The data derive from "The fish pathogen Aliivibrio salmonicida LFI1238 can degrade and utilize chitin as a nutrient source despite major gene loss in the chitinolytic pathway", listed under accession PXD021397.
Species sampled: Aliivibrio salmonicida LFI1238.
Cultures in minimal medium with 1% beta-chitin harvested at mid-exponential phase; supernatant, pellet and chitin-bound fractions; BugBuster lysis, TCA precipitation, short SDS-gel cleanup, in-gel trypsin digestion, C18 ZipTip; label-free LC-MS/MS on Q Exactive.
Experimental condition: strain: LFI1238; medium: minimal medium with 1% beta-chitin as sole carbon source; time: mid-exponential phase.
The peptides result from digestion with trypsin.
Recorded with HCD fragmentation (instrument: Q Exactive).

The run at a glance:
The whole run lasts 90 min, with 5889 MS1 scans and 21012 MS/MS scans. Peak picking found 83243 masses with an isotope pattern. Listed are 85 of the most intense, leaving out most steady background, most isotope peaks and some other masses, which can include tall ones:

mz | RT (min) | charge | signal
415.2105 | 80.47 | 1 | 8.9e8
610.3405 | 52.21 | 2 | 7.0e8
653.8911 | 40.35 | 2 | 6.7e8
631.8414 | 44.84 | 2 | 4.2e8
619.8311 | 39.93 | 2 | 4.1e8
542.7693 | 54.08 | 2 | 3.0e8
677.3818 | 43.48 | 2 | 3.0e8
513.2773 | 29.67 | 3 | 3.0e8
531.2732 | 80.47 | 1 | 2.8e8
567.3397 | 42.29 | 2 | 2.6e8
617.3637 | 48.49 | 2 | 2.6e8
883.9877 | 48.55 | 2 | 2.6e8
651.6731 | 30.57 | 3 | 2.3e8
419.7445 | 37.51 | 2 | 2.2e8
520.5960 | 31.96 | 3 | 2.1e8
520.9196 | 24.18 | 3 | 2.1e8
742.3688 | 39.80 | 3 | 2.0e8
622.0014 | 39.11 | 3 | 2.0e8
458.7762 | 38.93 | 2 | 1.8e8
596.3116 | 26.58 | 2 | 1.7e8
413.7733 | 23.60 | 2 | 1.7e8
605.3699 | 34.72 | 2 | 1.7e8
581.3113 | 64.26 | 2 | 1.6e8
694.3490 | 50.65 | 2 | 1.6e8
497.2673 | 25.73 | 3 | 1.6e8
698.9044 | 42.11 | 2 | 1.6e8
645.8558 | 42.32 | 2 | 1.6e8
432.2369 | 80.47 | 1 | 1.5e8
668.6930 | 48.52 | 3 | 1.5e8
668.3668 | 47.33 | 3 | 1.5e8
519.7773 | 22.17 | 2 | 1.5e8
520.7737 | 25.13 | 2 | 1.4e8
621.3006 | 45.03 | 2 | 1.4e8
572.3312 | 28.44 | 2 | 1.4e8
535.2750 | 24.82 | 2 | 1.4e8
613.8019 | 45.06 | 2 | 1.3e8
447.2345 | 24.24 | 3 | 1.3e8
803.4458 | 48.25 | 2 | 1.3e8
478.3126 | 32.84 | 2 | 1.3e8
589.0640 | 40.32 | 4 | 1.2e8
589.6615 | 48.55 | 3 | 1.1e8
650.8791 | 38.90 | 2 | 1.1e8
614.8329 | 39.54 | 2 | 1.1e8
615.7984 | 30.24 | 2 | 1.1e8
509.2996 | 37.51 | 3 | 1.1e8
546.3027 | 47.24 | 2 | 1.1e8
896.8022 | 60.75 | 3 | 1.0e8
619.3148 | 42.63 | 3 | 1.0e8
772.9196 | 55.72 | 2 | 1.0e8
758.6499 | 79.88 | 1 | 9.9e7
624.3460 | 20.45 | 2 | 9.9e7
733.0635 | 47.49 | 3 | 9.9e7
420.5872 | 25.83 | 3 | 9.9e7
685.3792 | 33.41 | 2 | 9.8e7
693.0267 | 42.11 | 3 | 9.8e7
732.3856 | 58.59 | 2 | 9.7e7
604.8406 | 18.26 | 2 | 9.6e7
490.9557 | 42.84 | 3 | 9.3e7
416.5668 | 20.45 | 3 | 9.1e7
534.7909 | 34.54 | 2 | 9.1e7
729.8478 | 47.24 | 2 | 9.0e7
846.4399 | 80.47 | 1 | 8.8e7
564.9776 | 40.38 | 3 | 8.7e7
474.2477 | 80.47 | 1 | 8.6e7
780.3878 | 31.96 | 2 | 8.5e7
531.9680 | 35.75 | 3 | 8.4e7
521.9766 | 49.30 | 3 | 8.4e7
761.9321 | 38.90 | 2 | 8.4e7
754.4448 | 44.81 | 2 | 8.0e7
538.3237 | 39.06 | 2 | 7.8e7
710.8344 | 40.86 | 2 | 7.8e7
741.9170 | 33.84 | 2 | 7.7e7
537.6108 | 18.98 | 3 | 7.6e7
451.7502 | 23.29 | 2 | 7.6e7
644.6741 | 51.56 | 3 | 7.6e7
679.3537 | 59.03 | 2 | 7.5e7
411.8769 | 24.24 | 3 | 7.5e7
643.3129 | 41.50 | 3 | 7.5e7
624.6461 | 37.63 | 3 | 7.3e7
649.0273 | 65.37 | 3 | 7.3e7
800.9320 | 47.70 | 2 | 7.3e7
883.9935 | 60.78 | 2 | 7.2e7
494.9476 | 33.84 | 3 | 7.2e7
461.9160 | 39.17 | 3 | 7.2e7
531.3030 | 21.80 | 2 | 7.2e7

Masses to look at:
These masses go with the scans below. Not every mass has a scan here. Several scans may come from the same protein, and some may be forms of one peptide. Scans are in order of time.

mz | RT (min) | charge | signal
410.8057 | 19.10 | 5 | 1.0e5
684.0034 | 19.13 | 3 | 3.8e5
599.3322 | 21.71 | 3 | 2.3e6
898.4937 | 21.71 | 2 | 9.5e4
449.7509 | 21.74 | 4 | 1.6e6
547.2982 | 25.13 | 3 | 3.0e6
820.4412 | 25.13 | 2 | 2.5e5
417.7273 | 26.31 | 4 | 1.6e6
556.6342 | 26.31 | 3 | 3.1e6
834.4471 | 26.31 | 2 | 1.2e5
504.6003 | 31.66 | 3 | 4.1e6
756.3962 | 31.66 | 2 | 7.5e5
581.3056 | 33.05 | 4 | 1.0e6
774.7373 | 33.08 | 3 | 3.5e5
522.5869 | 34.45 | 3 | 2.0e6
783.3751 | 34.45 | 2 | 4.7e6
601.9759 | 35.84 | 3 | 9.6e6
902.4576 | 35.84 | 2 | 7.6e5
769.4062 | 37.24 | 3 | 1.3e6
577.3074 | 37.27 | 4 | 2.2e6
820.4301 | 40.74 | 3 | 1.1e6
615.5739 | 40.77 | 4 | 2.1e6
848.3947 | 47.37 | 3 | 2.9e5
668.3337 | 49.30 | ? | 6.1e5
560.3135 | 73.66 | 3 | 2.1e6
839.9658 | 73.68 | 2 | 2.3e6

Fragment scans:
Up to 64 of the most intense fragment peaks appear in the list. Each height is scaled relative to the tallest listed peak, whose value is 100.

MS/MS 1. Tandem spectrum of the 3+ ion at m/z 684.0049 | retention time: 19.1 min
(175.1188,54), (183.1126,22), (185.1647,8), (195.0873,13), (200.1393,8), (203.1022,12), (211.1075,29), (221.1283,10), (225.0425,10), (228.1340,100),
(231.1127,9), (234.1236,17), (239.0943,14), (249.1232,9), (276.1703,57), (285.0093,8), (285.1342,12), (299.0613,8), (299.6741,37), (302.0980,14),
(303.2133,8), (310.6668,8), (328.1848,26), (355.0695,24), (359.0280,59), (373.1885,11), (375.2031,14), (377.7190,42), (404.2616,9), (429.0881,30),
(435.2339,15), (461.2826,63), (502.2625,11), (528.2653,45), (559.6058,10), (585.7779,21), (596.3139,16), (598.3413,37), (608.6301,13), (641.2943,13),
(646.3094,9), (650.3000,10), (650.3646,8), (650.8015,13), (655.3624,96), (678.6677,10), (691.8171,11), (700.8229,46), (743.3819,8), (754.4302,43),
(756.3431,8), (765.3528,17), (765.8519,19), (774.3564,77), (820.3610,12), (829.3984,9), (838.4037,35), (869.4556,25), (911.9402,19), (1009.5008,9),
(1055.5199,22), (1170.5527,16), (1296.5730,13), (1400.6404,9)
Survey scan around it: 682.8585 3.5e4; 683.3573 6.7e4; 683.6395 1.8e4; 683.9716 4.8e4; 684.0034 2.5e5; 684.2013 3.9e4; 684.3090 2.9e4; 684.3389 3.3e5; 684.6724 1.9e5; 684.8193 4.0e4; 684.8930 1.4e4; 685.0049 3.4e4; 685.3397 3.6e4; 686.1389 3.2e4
Putative IDs:
  LNFKFTEDGEDVGHGTKR (99%)
Protein: DUF3581 domain-containing protein (VSAL_I1766, B6EN40)
Fragment ions:
175.1188  y(1)
303.2133  y(2)
404.2616  y(3)
461.2826  y(4)
598.3413  y(5)
299.6741  y(5)++
655.3624  y(6)
328.1848  y(6)++
754.4302  y(7)
377.7190  y(7)++
869.4556  y(8)
435.2339  y(8)++
1055.5199  y(10)
528.2653  y(10)++
1170.5527  y(11)
585.7779  y(11)++
650.3000  y(12)++
1400.6404  y(13)
700.8229  y(13)++
774.3564  y(14)++
838.4037  y(15)++
911.9402  y(16)++
646.3094  y(17)+++
228.1340  b(2)
375.2031  b(3)
650.3646  b(5)
1296.5730  b(11)
641.2943  y(12)-H2O++
691.8171  y(13)-H2O++
765.3528  y(14)-H2O++
829.3984  y(15)-H2O++
211.1075  b(2)-NH3
200.1393  a(2)
195.0873  internal GH
221.1283  internal FT-CO
231.1127  internal FT-H2O
249.1232  internal FT
276.1703  internal FK
302.0980  internal EDG
650.8015  y(12)++ isotope
765.8519  y(14)-H2O++ isotope

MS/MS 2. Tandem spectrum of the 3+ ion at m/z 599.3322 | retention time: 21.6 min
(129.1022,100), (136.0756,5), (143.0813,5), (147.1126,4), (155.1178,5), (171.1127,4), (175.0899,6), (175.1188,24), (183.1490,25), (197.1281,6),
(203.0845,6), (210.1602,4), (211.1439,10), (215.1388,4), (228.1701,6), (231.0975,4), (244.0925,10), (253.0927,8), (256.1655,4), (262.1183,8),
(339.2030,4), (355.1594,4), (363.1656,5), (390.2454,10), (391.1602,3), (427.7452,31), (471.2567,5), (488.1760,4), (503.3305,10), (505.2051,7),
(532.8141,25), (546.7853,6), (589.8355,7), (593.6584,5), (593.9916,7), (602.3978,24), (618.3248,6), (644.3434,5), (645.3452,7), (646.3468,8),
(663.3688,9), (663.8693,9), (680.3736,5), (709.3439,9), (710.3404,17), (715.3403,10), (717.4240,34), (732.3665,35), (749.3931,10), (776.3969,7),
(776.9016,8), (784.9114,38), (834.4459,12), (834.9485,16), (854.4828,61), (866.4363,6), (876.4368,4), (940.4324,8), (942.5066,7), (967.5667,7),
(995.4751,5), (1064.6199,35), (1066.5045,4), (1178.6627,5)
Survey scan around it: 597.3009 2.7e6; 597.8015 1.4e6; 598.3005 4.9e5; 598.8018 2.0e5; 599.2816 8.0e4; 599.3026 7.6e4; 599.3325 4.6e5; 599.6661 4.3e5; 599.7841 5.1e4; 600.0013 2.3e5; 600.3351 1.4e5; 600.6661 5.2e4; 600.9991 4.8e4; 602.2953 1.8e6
Putative IDs:
  KVAGDFNPIHDVISKR (99%)
Protein: DUF3581 domain-containing protein (VSAL_I1766, B6EN40)
Fragment ions:
175.1188  y(1)
390.2454  y(3)
503.3305  y(4)
602.3978  y(5)
717.4240  y(6)
854.4828  y(7)
427.7452  y(7)++
967.5667  y(8)
1064.6199  y(9)
532.8141  y(9)++
1178.6627  y(10)
589.8355  y(10)++
663.3688  y(11)++
749.3931  y(13)++
784.9114  y(14)++
834.4459  y(15)++
228.1701  b(2)
471.2567  b(5)
618.3248  b(6)
732.3665  b(7)
942.5066  b(9)
776.3969  y(14)-NH3++
210.1602  b(2)-H2O
211.1439  b(2)-NH3
339.2030  b(4)-NH3
715.3403  b(7)-NH3
593.6584  precursor-NH3+++
171.1127  internal VA
244.0925  internal AGD
253.0927  internal HD
262.1183  internal FN
391.1602  internal AGDF
593.9916  precursor-NH3+++ isotope
663.8693  y(11)++ isotope
776.9016  y(14)-NH3++ isotope
834.9485  y(15)++ isotope

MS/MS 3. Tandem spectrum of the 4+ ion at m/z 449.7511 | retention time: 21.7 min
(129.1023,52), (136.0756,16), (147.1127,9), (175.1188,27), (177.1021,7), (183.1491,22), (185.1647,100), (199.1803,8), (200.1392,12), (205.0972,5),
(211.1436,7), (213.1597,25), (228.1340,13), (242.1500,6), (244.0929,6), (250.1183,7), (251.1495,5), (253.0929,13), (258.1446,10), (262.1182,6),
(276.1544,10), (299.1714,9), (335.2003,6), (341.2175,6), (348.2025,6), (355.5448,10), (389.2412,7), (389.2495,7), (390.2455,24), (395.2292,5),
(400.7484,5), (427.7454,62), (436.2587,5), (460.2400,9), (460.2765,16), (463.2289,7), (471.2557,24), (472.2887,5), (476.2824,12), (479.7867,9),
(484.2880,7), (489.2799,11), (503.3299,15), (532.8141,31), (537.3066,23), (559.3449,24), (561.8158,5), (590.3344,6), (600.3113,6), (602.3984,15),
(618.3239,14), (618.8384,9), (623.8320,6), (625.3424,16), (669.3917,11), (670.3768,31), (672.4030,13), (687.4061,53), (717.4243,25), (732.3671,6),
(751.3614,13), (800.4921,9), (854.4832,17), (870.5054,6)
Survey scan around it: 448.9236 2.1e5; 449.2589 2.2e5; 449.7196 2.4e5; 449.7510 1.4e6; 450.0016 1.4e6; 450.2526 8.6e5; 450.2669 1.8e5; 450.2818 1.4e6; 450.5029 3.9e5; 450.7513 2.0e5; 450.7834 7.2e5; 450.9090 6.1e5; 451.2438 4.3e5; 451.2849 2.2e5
The same neutral mass as scan 2, at another charge and at about the same time. Recurring here: that scan's y(1), y(3), y(4), y(5), y(6), y(7), y(7)++ and y(9)++.
Putative IDs:
  KVAGDFNPIHDVISKR (99%)
Protein: DUF3581 domain-containing protein (VSAL_I1766, B6EN40)
Fragment ions:
175.1188  y(1)
390.2455  y(3)
503.3299  y(4)
602.3984  y(5)
717.4243  y(6)
854.4832  y(7)
427.7454  y(7)++
484.2880  y(8)++
532.8141  y(9)++
355.5448  y(9)+++
471.2557  b(5)
618.3239  b(6)
732.3671  b(7)
211.1436  b(2)-NH3
600.3113  b(6)-H2O
228.1340  internal VAG
244.0929  internal AGD
348.2025  internal PIH
463.2289  internal PIHD

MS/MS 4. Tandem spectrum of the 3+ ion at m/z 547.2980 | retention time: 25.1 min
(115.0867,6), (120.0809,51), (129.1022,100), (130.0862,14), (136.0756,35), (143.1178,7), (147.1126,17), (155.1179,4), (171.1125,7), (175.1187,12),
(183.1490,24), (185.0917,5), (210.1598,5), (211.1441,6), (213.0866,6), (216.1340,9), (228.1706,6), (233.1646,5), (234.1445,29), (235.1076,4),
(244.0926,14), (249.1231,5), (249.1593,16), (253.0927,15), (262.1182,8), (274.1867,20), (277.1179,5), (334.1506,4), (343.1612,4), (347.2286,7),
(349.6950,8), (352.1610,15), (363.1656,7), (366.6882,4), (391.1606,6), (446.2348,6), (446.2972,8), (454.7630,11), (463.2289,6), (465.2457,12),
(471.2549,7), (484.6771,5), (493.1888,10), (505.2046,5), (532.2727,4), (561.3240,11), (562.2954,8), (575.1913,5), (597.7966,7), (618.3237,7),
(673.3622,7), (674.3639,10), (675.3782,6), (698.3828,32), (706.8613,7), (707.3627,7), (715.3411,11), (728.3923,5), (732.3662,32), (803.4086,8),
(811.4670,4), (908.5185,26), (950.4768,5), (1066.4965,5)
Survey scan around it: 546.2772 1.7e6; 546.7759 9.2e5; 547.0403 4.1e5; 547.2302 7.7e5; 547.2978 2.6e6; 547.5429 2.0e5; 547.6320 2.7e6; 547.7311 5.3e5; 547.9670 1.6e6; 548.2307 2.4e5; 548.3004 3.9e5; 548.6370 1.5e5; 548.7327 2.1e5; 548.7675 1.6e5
Against scan 2, the neutral mass is about 156.10 Da lighter. Shared peaks include scan 2's b(2), b(5), b(6) and b(7). Shifted by that mass: scan 2's y(3) to 234.1445 (y(2) here), y(4) to 347.2286 (y(3) here), y(5) to 446.2972 (y(4) here), y(6) to 561.3240 (y(5) here), y(7) to 698.3828 (y(6) here).
Putative IDs:
  KVAGDFNPIHDVISK (99%)
Protein: DUF3581 domain-containing protein (VSAL_I1766, B6EN40)
Fragment ions:
147.1126  y(1)
234.1445  y(2)
347.2286  y(3)
446.2972  y(4)
561.3240  y(5)
698.3828  y(6)
349.6950  y(6)++
811.4670  y(7)
908.5185  y(8)
454.7630  y(8)++
706.8613  y(13)++
228.1706  b(2)
471.2549  b(5)
618.3237  b(6)
732.3662  b(7)
366.6882  b(7)++
597.7966  b(11)++
129.1022  y(1)-H2O
130.0862  y(1)-NH3
216.1340  y(2)-H2O
210.1598  b(2)-H2O
211.1441  b(2)-NH3
715.3411  b(7)-NH3
143.1178  internal VA-CO
171.1125  internal VA
244.0926  internal AGD
253.0927  internal HD
262.1182  internal FN
343.1612  internal VAGD
352.1610  internal HDV
391.1606  internal AGDF
463.2289  internal PIHD
465.2457  internal IHDV
562.2954  internal PIHDV
675.3782  internal PIHDVI
120.0809  imm. F
707.3627  y(13)++ isotope

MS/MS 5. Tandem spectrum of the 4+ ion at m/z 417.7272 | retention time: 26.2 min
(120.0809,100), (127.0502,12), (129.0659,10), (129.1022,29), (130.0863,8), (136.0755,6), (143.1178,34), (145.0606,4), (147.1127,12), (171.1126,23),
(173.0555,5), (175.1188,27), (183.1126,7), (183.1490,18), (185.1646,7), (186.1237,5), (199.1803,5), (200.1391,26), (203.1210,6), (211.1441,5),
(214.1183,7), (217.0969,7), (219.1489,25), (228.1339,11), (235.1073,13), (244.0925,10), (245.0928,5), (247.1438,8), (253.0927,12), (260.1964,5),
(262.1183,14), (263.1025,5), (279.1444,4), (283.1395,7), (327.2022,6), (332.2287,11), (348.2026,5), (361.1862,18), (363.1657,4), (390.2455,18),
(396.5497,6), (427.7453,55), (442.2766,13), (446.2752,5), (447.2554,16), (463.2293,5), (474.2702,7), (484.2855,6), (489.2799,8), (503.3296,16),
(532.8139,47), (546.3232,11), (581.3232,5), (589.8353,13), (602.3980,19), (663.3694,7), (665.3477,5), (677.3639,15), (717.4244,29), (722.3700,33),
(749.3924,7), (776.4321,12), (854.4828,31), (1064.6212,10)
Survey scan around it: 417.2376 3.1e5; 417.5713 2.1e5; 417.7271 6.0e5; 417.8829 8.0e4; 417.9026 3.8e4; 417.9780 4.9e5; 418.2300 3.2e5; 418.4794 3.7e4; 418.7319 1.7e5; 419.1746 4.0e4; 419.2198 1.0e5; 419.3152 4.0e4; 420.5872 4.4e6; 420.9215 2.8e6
Against scan 2, this peptide measures about 128.10 Da lighter. The peaks in common include scan 2's y(6), y(7), y(7)++, y(9), y(9)++, y(10)++, y(11)++ and y(13)++.
Putative IDs:
  VAGDFNPIHDVISKR (99%)
Protein: DUF3581 domain-containing protein (VSAL_I1766, B6EN40)
Fragment ions:
175.1188  y(1)
390.2455  y(3)
503.3296  y(4)
602.3980  y(5)
717.4244  y(6)
854.4828  y(7)
427.7453  y(7)++
484.2855  y(8)++
1064.6212  y(9)
532.8139  y(9)++
589.8353  y(10)++
663.3694  y(11)++
749.3924  y(13)++
171.1126  b(2)
228.1339  b(3)
581.3232  y(10)-NH3++
143.1178  a(2)
200.1391  a(3)
129.0659  internal AG
145.0606  internal GD-CO
173.0555  internal GD
183.1490  internal PI-CO
211.1441  internal PI
235.1073  internal DF-CO
244.0925  internal AGD
253.0927  internal HD
262.1183  internal FN
263.1025  internal DF
348.2026  internal PIH
463.2293  internal PIHD
120.0809  imm. F
Likely co-fragmented peptide: FVNIVMVDGKK, charge 3, m/z 417.24; its peaks: y(1) 147.1127, b(2) 247.1438, y(3) 332.2287, b(3) 361.1862, y(4) 447.2554, b(4) 474.2702, y(5) 546.3232, y(6) 677.3639, y(7) 776.4321

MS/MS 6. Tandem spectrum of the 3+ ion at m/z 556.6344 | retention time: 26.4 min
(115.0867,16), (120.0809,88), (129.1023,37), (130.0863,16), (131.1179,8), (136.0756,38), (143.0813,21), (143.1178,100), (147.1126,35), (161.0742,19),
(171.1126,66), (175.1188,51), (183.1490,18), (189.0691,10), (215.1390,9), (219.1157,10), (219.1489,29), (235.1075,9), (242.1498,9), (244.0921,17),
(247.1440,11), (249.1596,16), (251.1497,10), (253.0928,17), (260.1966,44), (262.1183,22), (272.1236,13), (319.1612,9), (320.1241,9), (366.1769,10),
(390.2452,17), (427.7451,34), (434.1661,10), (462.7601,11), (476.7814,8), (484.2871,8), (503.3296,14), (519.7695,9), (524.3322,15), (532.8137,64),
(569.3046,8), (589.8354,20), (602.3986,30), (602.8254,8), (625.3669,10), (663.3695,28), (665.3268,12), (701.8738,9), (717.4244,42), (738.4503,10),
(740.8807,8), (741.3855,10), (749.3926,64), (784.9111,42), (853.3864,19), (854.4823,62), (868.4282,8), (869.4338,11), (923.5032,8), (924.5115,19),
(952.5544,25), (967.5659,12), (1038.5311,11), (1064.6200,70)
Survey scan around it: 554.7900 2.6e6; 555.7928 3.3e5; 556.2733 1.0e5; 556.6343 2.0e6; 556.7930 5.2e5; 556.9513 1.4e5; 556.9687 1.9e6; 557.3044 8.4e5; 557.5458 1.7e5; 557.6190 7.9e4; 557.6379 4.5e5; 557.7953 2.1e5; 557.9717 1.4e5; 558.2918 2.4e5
The same neutral mass as scan 5, at another charge and at about the same time. Recurring here: that scan's y(7), y(7)++, y(8)++, y(9), y(9)++, y(10)++, y(11)++ and y(13)++.
Putative IDs:
  VAGDFNPIHDVISKR (99%)
Protein: DUF3581 domain-containing protein (VSAL_I1766, B6EN40)
Fragment ions:
175.1188  y(1)
390.2452  y(3)
503.3296  y(4)
602.3986  y(5)
717.4244  y(6)
854.4823  y(7)
427.7451  y(7)++
967.5659  y(8)
484.2871  y(8)++
1064.6200  y(9)
532.8137  y(9)++
589.8354  y(10)++
663.3695  y(11)++
749.3926  y(13)++
784.9111  y(14)++
171.1126  b(2)
740.8807  y(13)-NH3++
143.1178  a(2)
244.0921  internal AGD
251.1497  internal IH
253.0928  internal HD
262.1183  internal FN
320.1241  internal GDF
366.1769  internal IHD
434.1661  internal GDFN
120.0809  imm. F
741.3855  y(13)-NH3++ isotope

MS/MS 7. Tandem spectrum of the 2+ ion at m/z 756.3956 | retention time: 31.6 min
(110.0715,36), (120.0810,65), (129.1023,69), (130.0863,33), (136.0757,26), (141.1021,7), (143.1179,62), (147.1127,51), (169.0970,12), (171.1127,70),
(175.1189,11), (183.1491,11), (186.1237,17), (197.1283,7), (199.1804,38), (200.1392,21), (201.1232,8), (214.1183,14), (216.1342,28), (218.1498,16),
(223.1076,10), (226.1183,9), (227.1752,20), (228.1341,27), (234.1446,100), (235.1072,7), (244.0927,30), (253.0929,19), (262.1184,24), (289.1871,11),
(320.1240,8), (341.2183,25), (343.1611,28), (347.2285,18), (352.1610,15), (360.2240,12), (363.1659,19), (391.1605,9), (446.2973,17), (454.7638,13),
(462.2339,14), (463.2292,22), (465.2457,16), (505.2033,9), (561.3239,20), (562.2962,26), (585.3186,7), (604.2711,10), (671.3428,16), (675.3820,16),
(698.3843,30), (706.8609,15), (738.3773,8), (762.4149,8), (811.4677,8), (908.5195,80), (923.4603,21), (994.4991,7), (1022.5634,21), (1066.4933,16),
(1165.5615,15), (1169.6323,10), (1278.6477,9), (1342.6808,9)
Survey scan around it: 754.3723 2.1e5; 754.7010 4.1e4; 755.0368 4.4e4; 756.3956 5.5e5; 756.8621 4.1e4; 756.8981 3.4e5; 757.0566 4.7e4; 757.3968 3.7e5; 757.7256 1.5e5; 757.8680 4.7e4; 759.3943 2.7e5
Compared with scan 4, the neutral mass is about 128.10 Da lighter. Shared peaks include scan 4's y(3), y(4), y(5), y(6), y(7), y(8), y(8)++ and y(13)++. Shifted by that mass: scan 4's b(5) to 343.1611 (b(4) here), b(7) to 604.2711 (b(6) here).
Putative IDs:
  VAGDFNPIHDVISK (99%)
Protein: DUF3581 domain-containing protein (VSAL_I1766, B6EN40)
Fragment ions:
147.1127  y(1)
234.1446  y(2)
347.2285  y(3)
446.2973  y(4)
561.3239  y(5)
698.3843  y(6)
811.4677  y(7)
908.5195  y(8)
454.7638  y(8)++
1022.5634  y(9)
1169.6323  y(10)
585.3186  y(10)++
671.3428  y(12)++
706.8609  y(13)++
171.1127  b(2)
228.1341  b(3)
343.1611  b(4)
604.2711  b(6)
1066.4933  b(10)
1165.5615  b(11)
1278.6477  b(12)
129.1023  y(1)-H2O
130.0863  y(1)-NH3
216.1342  y(2)-H2O
143.1179  a(2)
200.1392  a(3)
201.1232  internal IS
244.0927  internal AGD
253.0929  internal HD
262.1184  internal FN
320.1240  internal GDF
352.1610  internal HDV
391.1605  internal AGDF
463.2292  internal PIHD
465.2457  internal IHDV
562.2962  internal PIHDV
675.3820  internal PIHDVI
110.0715  imm. H
120.0810  imm. F

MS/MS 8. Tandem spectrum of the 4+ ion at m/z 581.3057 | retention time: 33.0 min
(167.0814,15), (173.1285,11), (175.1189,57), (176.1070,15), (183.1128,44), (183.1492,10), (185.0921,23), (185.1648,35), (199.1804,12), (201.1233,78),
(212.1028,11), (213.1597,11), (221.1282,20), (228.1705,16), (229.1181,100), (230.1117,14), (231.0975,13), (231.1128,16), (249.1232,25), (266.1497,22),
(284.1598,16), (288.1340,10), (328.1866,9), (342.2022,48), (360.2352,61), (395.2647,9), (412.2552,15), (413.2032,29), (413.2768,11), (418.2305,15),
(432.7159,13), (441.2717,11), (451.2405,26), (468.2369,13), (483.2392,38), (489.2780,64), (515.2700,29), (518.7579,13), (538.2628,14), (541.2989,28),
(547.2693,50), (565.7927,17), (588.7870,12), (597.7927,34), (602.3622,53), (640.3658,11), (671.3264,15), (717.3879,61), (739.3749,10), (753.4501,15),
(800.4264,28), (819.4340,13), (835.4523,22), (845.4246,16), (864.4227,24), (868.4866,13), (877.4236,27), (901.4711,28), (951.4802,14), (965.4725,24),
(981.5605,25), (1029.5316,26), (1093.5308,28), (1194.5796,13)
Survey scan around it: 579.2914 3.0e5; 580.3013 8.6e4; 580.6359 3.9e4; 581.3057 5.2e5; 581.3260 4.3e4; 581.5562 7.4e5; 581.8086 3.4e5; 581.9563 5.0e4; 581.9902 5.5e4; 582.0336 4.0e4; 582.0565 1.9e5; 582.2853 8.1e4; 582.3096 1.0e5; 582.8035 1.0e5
Putative IDs:
  LDLVKPSVEFTGATM[Oxidation]DIEGKR (99%)
Protein: DUF3581 domain-containing protein (VSAL_I1766, B6EN40)
Fragment ions:
175.1189  y(1)
360.2352  y(3)
489.2780  y(4)
602.3622  y(5)
717.3879  y(6)
864.4227  y(7)
432.7159  y(7)++
965.4725  y(8)
483.2392  y(8)++
518.7579  y(9)++
1093.5308  y(10)
547.2693  y(10)++
1194.5796  y(11)
597.7927  y(11)++
671.3264  y(12)++
877.4236  y(16)++
229.1181  b(2)
342.2022  b(3)
441.2717  b(4)
753.4501  b(7)
981.5605  b(9)
800.4264  y(7)-CH4SO
901.4711  y(8)-CH4SO
451.2405  y(8)-CH4SO++
1029.5316  y(10)-CH4SO
515.2700  y(10)-CH4SO++
538.2628  y(10)-H2O++
565.7927  y(11)-CH4SO++
588.7870  y(11)-H2O++
845.4246  y(16)-CH4SO++
201.1233  a(2)
413.2768  a(4)
167.0814  internal PS-H2O
185.0921  internal PS
185.1648  internal LV-CO
212.1028  internal TGA-H2O
213.1597  internal LV
221.1282  internal FT-CO
228.1705  internal VK
230.1117  internal TGA
231.1128  internal FT-H2O
249.1232  internal FT
266.1497  internal PSV-H2O
284.1598  internal PSV
328.1866  internal DLV
412.2552  internal VKPS
413.2032  internal PSVE

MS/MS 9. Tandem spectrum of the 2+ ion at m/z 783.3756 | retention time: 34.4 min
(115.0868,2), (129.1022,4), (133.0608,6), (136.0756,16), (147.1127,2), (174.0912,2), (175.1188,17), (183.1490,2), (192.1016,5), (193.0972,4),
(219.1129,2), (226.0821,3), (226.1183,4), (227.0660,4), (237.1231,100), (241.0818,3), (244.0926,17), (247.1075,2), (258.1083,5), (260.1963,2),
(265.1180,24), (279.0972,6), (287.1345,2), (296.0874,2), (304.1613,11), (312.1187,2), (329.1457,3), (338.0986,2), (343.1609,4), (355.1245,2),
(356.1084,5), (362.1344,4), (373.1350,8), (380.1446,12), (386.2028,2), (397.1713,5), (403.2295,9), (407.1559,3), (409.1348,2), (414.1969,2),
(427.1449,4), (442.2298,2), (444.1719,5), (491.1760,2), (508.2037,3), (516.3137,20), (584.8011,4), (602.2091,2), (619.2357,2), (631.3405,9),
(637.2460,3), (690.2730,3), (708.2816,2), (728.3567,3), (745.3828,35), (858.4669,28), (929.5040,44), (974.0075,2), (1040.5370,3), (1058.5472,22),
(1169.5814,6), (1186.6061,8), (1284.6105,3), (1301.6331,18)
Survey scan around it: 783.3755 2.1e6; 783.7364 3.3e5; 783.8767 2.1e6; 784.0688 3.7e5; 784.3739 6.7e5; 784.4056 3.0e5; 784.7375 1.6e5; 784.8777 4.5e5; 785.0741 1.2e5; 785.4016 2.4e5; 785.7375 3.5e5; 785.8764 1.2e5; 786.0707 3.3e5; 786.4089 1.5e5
Putative IDs:
  TYDQEAINDLVER (99%)
Protein: DUF3581 domain-containing protein (VSAL_I1766, B6EN40)
Fragment ions:
175.1188  y(1)
304.1613  y(2)
403.2295  y(3)
516.3137  y(4)
631.3405  y(5)
745.3828  y(6)
858.4669  y(7)
929.5040  y(8)
1058.5472  y(9)
1186.6061  y(10)
1301.6331  y(11)
265.1180  b(2)
380.1446  b(3)
508.2037  b(4)
637.2460  b(5)
708.2816  b(6)
287.1345  y(2)-NH3
386.2028  y(3)-NH3
728.3567  y(6)-NH3
1040.5370  y(9)-H2O
1169.5814  y(10)-NH3
584.8011  y(10)-H2O++
1284.6105  y(11)-NH3
247.1075  b(2)-H2O
362.1344  b(3)-H2O
491.1760  b(4)-NH3
619.2357  b(5)-H2O
690.2730  b(6)-H2O
237.1231  a(2)
244.0926  internal DQ
258.1083  internal QE
279.0972  internal YD
329.1457  internal QEA
343.1609  internal IND
355.1245  internal DQE-H2O
373.1350  internal DQE
407.1559  internal YDQ
414.1969  internal AIND
442.2298  internal QEAI
444.1719  internal DQEA
136.0756  imm. Y

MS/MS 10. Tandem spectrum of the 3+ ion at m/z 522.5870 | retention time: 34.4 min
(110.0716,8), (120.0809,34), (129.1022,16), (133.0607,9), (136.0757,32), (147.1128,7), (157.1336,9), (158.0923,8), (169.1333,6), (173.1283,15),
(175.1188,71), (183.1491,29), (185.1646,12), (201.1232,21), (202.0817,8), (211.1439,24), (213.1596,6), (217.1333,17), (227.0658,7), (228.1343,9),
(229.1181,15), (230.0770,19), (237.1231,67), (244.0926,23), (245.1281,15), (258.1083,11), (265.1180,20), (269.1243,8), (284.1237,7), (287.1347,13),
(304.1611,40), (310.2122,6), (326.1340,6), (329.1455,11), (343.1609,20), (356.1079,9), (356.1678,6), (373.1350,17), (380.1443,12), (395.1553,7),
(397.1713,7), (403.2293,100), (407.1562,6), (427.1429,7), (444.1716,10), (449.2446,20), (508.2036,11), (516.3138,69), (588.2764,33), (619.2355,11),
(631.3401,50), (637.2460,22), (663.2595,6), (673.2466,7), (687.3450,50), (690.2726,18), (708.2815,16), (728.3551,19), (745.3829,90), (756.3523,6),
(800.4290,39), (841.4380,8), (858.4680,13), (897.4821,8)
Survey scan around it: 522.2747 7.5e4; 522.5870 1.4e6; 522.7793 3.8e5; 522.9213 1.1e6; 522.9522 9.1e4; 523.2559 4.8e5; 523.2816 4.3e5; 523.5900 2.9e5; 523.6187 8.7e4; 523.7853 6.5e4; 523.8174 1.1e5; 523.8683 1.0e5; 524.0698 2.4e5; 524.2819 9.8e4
Same neutral mass as scan 9, at another charge and at about the same time. Shared peaks include that scan's b(6), y(1), y(2), y(3), y(4), y(5), y(6) and y(7).
Putative IDs:
  TYDQEAINDLVER (99%)
Protein: DUF3581 domain-containing protein (VSAL_I1766, B6EN40)
Fragment ions:
175.1188  y(1)
304.1611  y(2)
403.2293  y(3)
516.3138  y(4)
631.3401  y(5)
745.3829  y(6)
858.4680  y(7)
265.1180  b(2)
380.1443  b(3)
508.2036  b(4)
637.2460  b(5)
708.2815  b(6)
158.0923  y(1)-NH3
287.1347  y(2)-NH3
728.3551  y(6)-NH3
841.4380  y(7)-NH3
619.2355  b(5)-H2O
690.2726  b(6)-H2O
237.1231  a(2)
185.1646  internal LV-CO
201.1232  internal DL-CO
202.0817  internal ND-CO
213.1596  internal LV
228.1343  internal IN
229.1181  internal DL
230.0770  internal ND
244.0926  internal DQ
258.1083  internal QE
329.1455  internal QEA
343.1609  internal IND
373.1350  internal DQE
407.1562  internal YDQ
444.1716  internal DQEA
136.0757  imm. Y

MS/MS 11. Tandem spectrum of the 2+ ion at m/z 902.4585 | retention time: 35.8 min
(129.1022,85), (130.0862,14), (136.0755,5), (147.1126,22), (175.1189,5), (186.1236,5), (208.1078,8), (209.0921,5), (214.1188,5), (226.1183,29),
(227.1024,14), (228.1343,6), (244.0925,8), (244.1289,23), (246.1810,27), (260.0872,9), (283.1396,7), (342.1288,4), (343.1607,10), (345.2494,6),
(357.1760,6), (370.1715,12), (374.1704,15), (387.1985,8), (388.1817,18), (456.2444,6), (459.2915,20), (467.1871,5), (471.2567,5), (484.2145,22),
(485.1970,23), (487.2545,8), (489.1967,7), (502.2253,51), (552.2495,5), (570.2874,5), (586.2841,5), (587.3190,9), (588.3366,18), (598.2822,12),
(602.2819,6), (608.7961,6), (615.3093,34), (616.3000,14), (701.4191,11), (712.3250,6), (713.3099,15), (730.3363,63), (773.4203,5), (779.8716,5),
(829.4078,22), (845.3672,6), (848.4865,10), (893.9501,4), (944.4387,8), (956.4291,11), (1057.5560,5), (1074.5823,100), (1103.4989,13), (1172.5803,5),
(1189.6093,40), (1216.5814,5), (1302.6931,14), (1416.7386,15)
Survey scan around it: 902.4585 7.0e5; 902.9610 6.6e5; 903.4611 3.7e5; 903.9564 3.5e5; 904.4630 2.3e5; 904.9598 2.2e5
Putative IDs:
  SGDKNIDPEFIENVVK (99%)
Protein: DUF3581 domain-containing protein (VSAL_I1766, B6EN40)
Fragment ions:
147.1126  y(1)
246.1810  y(2)
345.2494  y(3)
459.2915  y(4)
588.3366  y(5)
701.4191  y(6)
848.4865  y(7)
1074.5823  y(9)
1189.6093  y(10)
1302.6931  y(11)
1416.7386  y(12)
260.0872  b(3)
388.1817  b(4)
502.2253  b(5)
615.3093  b(6)
730.3363  b(7)
956.4291  b(9)
1103.4989  b(10)
552.2495  b(10)++
1216.5814  b(11)
608.7961  b(11)++
779.8716  b(14)++
829.4078  b(15)++
129.1022  y(1)-H2O
130.0862  y(1)-NH3
1057.5560  y(9)-NH3
1172.5803  y(10)-NH3
370.1715  b(4)-H2O
484.2145  b(5)-H2O
485.1970  b(5)-NH3
598.2822  b(6)-NH3
712.3250  b(7)-H2O
713.3099  b(7)-NH3
893.9501  precursor-NH3++
186.1236  internal NV-CO
209.0921  internal PE-H2O
214.1188  internal NV
227.1024  internal PE
228.1343  internal NI
244.0925  internal EN
244.1289  internal DK
342.1288  internal DPE
343.1607  internal NID
357.1760  internal IEN
374.1704  internal PEF
456.2444  internal IENV
471.2567  internal DKNI
487.2545  internal PEFI
489.1967  internal DPEF
616.3000  internal PEFIE

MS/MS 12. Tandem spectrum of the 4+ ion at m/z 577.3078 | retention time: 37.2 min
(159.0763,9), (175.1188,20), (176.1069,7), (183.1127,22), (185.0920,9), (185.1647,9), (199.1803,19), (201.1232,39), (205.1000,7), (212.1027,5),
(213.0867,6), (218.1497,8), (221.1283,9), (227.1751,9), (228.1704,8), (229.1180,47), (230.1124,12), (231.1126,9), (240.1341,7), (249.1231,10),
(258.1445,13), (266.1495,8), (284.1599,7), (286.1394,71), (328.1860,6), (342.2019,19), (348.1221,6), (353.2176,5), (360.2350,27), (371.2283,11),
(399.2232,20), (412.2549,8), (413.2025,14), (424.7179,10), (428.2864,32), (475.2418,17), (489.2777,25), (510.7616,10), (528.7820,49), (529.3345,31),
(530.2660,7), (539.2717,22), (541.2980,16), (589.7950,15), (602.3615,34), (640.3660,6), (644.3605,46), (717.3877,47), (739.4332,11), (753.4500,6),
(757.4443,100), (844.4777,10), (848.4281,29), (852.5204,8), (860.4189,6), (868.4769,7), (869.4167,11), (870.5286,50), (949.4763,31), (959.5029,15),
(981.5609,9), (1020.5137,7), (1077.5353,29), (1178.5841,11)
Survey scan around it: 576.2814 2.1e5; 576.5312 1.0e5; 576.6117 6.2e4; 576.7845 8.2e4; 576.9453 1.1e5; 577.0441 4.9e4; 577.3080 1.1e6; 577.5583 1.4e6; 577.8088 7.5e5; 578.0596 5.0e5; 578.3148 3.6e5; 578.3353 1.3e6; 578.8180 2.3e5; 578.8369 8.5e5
Compared with scan 8, the neutral mass is about 15.99 Da lighter. The peaks in common include scan 8's b(3), b(7), b(9), y(1), y(3), y(4), y(5) and y(6). Moved by the same mass, divided by the ion's charge: that scan's y(7) to 848.4281, y(7)++ to 424.7179, y(8) to 949.4763, y(8)++ to 475.2418, y(9)++ to 510.7616.
Putative IDs:
  LDLVKPSVEFTGATMDIEGKR (99%)
Protein: DUF3581 domain-containing protein (VSAL_I1766, B6EN40)
Fragment ions:
175.1188  y(1)
360.2350  y(3)
489.2777  y(4)
602.3615  y(5)
717.3877  y(6)
848.4281  y(7)
424.7179  y(7)++
949.4763  y(8)
475.2418  y(8)++
1020.5137  y(9)
510.7616  y(9)++
1077.5353  y(10)
539.2717  y(10)++
1178.5841  y(11)
589.7950  y(11)++
229.1180  b(2)
342.2019  b(3)
753.4500  b(7)
852.5204  b(8)
981.5609  b(9)
530.2660  y(10)-H2O++
860.4189  y(16)-H2O++
201.1232  a(2)
159.0763  internal TG
185.0920  internal PS
212.1027  internal TGA-H2O
221.1283  internal FT-CO
228.1704  internal VK
230.1124  internal TGA
231.1126  internal FT-H2O
249.1231  internal FT
266.1495  internal PSV-H2O
284.1599  internal PSV
328.1860  internal DLV
348.1221  internal TMD
412.2549  internal VKPS
413.2025  internal PSVE

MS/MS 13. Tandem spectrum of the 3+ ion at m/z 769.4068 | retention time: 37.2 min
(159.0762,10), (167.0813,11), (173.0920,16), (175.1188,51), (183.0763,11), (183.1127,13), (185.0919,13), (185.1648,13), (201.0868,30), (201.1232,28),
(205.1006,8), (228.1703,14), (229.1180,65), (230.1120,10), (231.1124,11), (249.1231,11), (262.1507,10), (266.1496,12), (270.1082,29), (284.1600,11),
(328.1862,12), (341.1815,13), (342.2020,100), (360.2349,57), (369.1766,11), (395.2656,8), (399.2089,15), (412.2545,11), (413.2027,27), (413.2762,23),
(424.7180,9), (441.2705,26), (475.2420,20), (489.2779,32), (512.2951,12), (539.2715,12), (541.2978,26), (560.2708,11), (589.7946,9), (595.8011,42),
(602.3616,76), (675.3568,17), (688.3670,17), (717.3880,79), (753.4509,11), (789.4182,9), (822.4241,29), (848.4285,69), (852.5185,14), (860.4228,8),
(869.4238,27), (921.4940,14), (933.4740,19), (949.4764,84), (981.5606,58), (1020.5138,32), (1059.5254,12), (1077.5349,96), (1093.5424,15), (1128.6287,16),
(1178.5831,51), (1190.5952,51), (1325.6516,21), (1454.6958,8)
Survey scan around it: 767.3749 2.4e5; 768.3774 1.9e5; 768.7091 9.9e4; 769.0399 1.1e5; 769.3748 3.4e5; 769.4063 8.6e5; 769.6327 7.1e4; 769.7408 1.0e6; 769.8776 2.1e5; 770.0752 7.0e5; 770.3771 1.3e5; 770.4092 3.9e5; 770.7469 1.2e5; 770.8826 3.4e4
The same neutral mass as scan 12, at another charge and at about the same time. Recurring here: that scan's y(7)++, y(8), y(8)++, y(9), y(10), y(10)++, y(11) and y(11)++.
Putative IDs:
  LDLVKPSVEFTGATMDIEGKR (99%)
Protein: DUF3581 domain-containing protein (VSAL_I1766, B6EN40)
Fragment ions:
175.1188  y(1)
360.2349  y(3)
489.2779  y(4)
602.3616  y(5)
717.3880  y(6)
848.4285  y(7)
424.7180  y(7)++
949.4764  y(8)
475.2420  y(8)++
1020.5138  y(9)
1077.5349  y(10)
539.2715  y(10)++
1178.5831  y(11)
589.7946  y(11)++
1325.6516  y(12)
1454.6958  y(13)
869.4238  y(16)++
933.4740  y(17)++
229.1180  b(2)
342.2020  b(3)
441.2705  b(4)
753.4509  b(7)
852.5185  b(8)
981.5606  b(9)
1128.6287  b(10)
1059.5254  y(10)-H2O
860.4228  y(16)-H2O++
201.1232  a(2)
413.2762  a(4)
159.0762  internal TG
167.0813  internal PS-H2O
173.0920  internal AT
185.0919  internal PS
228.1703  internal VK
230.1120  internal TGA
231.1124  internal FT-H2O
249.1231  internal FT
266.1496  internal PSV-H2O
284.1600  internal PSV
328.1862  internal DLV
412.2545  internal VKPS
413.2027  internal PSVE
560.2708  internal PSVEF

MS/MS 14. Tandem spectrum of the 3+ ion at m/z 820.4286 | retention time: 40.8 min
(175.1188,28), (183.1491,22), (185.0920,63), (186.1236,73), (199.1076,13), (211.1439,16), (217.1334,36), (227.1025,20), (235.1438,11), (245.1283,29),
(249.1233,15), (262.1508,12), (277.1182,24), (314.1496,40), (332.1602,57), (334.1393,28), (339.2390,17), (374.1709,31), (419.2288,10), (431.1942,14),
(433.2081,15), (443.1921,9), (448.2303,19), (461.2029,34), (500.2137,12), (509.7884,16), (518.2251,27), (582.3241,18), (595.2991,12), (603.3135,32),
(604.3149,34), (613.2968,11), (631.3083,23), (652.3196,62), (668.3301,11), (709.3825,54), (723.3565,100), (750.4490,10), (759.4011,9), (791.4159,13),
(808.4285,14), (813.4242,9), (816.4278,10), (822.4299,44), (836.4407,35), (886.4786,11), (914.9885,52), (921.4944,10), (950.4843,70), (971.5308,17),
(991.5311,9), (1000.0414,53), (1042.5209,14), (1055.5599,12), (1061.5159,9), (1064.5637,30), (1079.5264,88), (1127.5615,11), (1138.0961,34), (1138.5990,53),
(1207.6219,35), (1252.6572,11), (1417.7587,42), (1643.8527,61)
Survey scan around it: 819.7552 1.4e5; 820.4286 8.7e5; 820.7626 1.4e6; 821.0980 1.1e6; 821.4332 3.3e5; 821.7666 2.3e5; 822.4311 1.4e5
Putative IDs:
  SPFEGIGKPEPLKENLAGFWSR (99%)
Protein: Toxin YoeB (yoeB, B6ERH6)
Fragment ions:
175.1188  y(1)
262.1508  y(2)
448.2303  y(3)
595.2991  y(4)
652.3196  y(5)
723.3565  y(6)
836.4407  y(7)
950.4843  y(8)
1079.5264  y(9)
1207.6219  y(10)
604.3149  y(10)++
1417.7587  y(12)
709.3825  y(12)++
1643.8527  y(14)
822.4299  y(14)++
886.4786  y(15)++
914.9885  y(16)++
971.5308  y(17)++
1000.0414  y(18)++
1064.5637  y(19)++
1138.0961  y(20)++
791.4159  y(21)+++
185.0920  b(2)
332.1602  b(3)
461.2029  b(4)
518.2251  b(5)
631.3083  b(6)
816.4278  b(8)
1042.5209  b(10)
1252.6572  b(12)
1061.5159  y(9)-H2O
813.4242  y(14)-H2O++
991.5311  y(18)-NH3++
1055.5599  y(19)-H2O++
314.1496  b(3)-H2O
443.1921  b(4)-H2O
500.2137  b(5)-H2O
613.2968  b(6)-H2O
433.2081  a(4)
603.3135  a(6)
183.1491  internal PL-CO
186.1236  internal GK
199.1076  internal PE-CO
211.1439  internal PL
217.1334  internal PF-CO
227.1025  internal PE
245.1283  internal PF
249.1233  internal FE-CO
277.1182  internal FE
334.1393  internal FEG
339.2390  internal PLK
374.1709  internal PFE
431.1942  internal PFEG
582.3241  internal PLKEN
1138.5990  y(20)++ isotope

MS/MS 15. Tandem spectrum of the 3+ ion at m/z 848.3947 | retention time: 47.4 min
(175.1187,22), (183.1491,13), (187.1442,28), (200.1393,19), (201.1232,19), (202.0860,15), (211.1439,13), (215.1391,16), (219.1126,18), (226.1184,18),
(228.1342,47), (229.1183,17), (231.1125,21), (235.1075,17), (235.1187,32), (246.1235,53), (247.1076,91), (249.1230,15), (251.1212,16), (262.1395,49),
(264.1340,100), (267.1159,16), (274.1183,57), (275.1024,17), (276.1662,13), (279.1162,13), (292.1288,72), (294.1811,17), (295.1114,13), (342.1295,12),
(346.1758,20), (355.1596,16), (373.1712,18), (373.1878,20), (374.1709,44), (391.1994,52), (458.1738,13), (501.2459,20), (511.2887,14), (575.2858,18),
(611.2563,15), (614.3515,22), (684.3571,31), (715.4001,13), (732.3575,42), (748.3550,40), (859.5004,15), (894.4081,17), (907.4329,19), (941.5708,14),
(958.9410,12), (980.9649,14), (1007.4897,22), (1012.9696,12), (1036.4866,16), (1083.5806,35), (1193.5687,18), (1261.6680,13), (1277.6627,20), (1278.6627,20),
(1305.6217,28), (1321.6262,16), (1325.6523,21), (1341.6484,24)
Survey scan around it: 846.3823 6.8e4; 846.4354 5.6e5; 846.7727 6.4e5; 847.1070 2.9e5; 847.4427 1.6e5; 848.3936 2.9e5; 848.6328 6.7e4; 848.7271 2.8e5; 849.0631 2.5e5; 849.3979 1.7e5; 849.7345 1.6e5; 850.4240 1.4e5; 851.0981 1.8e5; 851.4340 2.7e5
Putative IDs:
  QYVQFSGMNFPHIM[Oxidation]VPLM[Oxidation]EDK (50%)
  QYVQFSGM[Oxidation]NFPHIM[Oxidation]VPLMEDK (25%)
  QYVQFSGM[Oxidation]NFPHIMVPLM[Oxidation]EDK (10%)
Localization is not certain.
Protein: DUF3581 domain-containing protein (VSAL_I1766, B6EN40)
Fragment ions (top candidate):
262.1395  y(2)
748.3550  y(6)
1341.6484  y(11)
1012.9696  y(17)++
292.1288  b(2)
391.1994  b(3)
373.1712  y(3)-H2O
684.3571  y(6)-CH4SO
1277.6627  y(11)-CH4SO
980.9649  y(17)-CH4SO++
274.1183  b(2)-H2O
275.1024  b(2)-NH3
373.1878  b(3)-H2O
374.1709  b(3)-NH3
501.2459  b(4)-H2O
264.1340  a(2)
1278.6627  y(11)-CH4SO isotope

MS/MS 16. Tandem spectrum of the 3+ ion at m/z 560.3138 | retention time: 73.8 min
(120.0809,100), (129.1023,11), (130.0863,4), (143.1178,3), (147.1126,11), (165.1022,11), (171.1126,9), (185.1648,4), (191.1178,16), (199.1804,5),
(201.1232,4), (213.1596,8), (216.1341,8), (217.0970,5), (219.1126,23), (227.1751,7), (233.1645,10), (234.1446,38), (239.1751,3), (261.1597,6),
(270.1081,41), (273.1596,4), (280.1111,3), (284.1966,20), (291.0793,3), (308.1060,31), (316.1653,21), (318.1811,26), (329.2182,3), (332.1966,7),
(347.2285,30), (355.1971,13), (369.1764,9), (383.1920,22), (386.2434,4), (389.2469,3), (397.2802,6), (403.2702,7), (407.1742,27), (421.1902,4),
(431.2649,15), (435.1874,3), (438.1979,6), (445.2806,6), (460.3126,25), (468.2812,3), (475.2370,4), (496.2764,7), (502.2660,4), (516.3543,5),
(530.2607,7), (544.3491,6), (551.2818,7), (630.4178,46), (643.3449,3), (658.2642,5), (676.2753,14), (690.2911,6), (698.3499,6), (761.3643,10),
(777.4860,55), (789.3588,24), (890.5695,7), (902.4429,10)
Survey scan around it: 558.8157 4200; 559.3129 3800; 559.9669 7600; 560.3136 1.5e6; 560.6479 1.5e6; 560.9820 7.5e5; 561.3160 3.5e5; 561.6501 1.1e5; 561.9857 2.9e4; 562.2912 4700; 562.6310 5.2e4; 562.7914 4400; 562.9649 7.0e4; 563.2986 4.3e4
Putative IDs:
  FC[Carbamidomethyl]VPGDLLFAVLLSK (99%)
Protein: DUF3581 domain-containing protein (VSAL_I1766, B6EN40)
Fragment ions:
147.1126  y(1)
234.1446  y(2)
347.2285  y(3)
460.3126  y(4)
630.4178  y(6)
777.4860  y(7)
389.2469  y(7)++
890.5695  y(8)
308.1060  b(2)
407.1742  b(3)
676.2753  b(6)
789.3588  b(7)
902.4429  b(8)
129.1023  y(1)-H2O
130.0863  y(1)-NH3
216.1341  y(2)-H2O
329.2182  y(3)-H2O
658.2642  b(6)-H2O
280.1111  a(2)
761.3643  a(7)
143.1178  internal AV-CO
171.1126  internal AV
185.1648  internal VL-CO
191.1178  internal FA-CO
199.1804  internal LL-CO
201.1232  internal LS
213.1596  internal VL
219.1126  internal FA
227.1751  internal LL
233.1645  internal LF-CO
261.1597  internal LF
270.1081  internal PGD
284.1966  internal AVL
318.1811  internal FAV
332.1966  internal LFA
369.1764  internal VPGD
383.1920  internal PGDL
397.2802  internal AVLL
431.2649  internal LFAV
445.2806  internal LLFA
496.2764  internal PGDLL
643.3449  internal PGDLLF
120.0809  imm. F

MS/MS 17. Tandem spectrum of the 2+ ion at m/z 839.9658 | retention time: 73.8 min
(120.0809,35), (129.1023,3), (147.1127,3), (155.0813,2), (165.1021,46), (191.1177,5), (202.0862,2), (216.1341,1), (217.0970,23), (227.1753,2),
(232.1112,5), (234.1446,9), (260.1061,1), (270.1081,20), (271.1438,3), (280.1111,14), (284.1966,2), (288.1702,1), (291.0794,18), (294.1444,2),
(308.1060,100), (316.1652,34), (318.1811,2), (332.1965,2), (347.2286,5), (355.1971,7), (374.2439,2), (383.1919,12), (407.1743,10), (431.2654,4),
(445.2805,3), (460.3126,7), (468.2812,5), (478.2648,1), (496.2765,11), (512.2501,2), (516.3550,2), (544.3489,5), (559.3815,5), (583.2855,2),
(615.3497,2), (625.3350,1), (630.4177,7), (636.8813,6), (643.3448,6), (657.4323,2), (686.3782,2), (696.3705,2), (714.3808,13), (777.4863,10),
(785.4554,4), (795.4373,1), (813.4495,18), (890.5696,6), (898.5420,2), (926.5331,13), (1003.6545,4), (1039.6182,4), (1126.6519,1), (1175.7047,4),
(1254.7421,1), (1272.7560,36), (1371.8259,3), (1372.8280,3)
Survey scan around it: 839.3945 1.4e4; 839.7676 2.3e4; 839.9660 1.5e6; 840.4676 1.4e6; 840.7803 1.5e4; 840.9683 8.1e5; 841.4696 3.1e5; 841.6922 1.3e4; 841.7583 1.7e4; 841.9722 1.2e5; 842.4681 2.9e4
The same neutral mass as scan 16, in a different charge state and at about the same time. Recurring here: that scan's b(3), y(1), y(2), y(3), y(4), y(6), y(7) and y(8).
Putative IDs:
  FC[Carbamidomethyl]VPGDLLFAVLLSK (99%)
Protein: DUF3581 domain-containing protein (VSAL_I1766, B6EN40)
Fragment ions:
147.1127  y(1)
234.1446  y(2)
347.2286  y(3)
460.3126  y(4)
559.3815  y(5)
630.4177  y(6)
777.4863  y(7)
890.5696  y(8)
1003.6545  y(9)
1175.7047  y(11)
1272.7560  y(12)
636.8813  y(12)++
1371.8259  y(13)
308.1060  b(2)
407.1743  b(3)
129.1023  y(1)-H2O
216.1341  y(2)-H2O
1254.7421  y(12)-H2O
280.1111  a(2)
155.0813  internal PG
227.1753  internal LL
232.1112  internal C[Carbamidomethyl]V-CO
260.1061  internal C[Carbamidomethyl]V
270.1081  internal PGD
284.1966  internal AVL
318.1811  internal FAV
332.1965  internal LFA
374.2439  internal LLF
383.1919  internal PGDL
431.2654  internal LFAV
445.2805  internal LLFA
496.2765  internal PGDLL
643.3448  internal PGDLLF
120.0809  imm. F
1372.8280  y(13) isotope

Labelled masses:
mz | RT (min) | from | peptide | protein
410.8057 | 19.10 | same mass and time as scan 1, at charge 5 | LNFKFTEDGEDVGHGTKR | DUF3581 domain-containing protein (B6EN40)
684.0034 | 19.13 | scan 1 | LNFKFTEDGEDVGHGTKR | DUF3581 domain-containing protein (B6EN40)
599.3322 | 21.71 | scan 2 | KVAGDFNPIHDVISKR | DUF3581 domain-containing protein (B6EN40)
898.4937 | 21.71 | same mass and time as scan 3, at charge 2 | KVAGDFNPIHDVISKR | DUF3581 domain-containing protein (B6EN40)
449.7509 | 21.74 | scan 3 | KVAGDFNPIHDVISKR | DUF3581 domain-containing protein (B6EN40)
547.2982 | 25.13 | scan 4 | KVAGDFNPIHDVISK | DUF3581 domain-containing protein (B6EN40)
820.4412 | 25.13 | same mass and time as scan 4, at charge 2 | KVAGDFNPIHDVISK | DUF3581 domain-containing protein (B6EN40)
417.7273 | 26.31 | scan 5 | VAGDFNPIHDVISKR | DUF3581 domain-containing protein (B6EN40)
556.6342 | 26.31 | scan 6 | VAGDFNPIHDVISKR | DUF3581 domain-containing protein (B6EN40)
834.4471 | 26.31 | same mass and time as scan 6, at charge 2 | VAGDFNPIHDVISKR | DUF3581 domain-containing protein (B6EN40)
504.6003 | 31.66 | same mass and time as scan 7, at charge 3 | VAGDFNPIHDVISK | DUF3581 domain-containing protein (B6EN40)
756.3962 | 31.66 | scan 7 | VAGDFNPIHDVISK | DUF3581 domain-containing protein (B6EN40)
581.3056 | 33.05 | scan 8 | LDLVKPSVEFTGATM[Oxidation]DIEGKR | DUF3581 domain-containing protein (B6EN40)
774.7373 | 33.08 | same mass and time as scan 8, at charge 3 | LDLVKPSVEFTGATM[Oxidation]DIEGKR | DUF3581 domain-containing protein (B6EN40)
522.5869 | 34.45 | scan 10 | TYDQEAINDLVER | DUF3581 domain-containing protein (B6EN40)
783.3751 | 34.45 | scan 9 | TYDQEAINDLVER | DUF3581 domain-containing protein (B6EN40)
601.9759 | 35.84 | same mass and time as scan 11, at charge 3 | SGDKNIDPEFIENVVK | DUF3581 domain-containing protein (B6EN40)
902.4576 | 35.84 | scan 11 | SGDKNIDPEFIENVVK | DUF3581 domain-containing protein (B6EN40)
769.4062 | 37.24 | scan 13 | LDLVKPSVEFTGATMDIEGKR | DUF3581 domain-containing protein (B6EN40)
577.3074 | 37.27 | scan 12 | LDLVKPSVEFTGATMDIEGKR | DUF3581 domain-containing protein (B6EN40)
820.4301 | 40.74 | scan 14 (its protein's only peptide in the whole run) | SPFEGIGKPEPLKENLAGFWSR | yoeB (rests on one peptide)
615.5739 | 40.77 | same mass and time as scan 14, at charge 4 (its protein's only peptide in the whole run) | SPFEGIGKPEPLKENLAGFWSR | yoeB (rests on one peptide)
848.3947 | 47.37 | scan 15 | QYVQFSGMNFPHIM[Oxidation]VPLM[Oxidation]EDK (site uncertain) | DUF3581 domain-containing protein (B6EN40)
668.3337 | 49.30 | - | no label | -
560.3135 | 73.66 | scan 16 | FC[Carbamidomethyl]VPGDLLFAVLLSK | DUF3581 domain-containing protein (B6EN40)
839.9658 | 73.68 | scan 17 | FC[Carbamidomethyl]VPGDLLFAVLLSK | DUF3581 domain-containing protein (B6EN40)

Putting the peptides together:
- Scans 1, 2, 3, 4, 5, 6, 7, 8, 9, 10, 11, 12, 13, 15, 16 and 17: 10 peptides of DUF3581 domain-containing protein (VSAL_I1766, B6EN40). These scans cover residues 27-57, 104-140, 163-183, 188-205 and 213-225 of its 235 residues.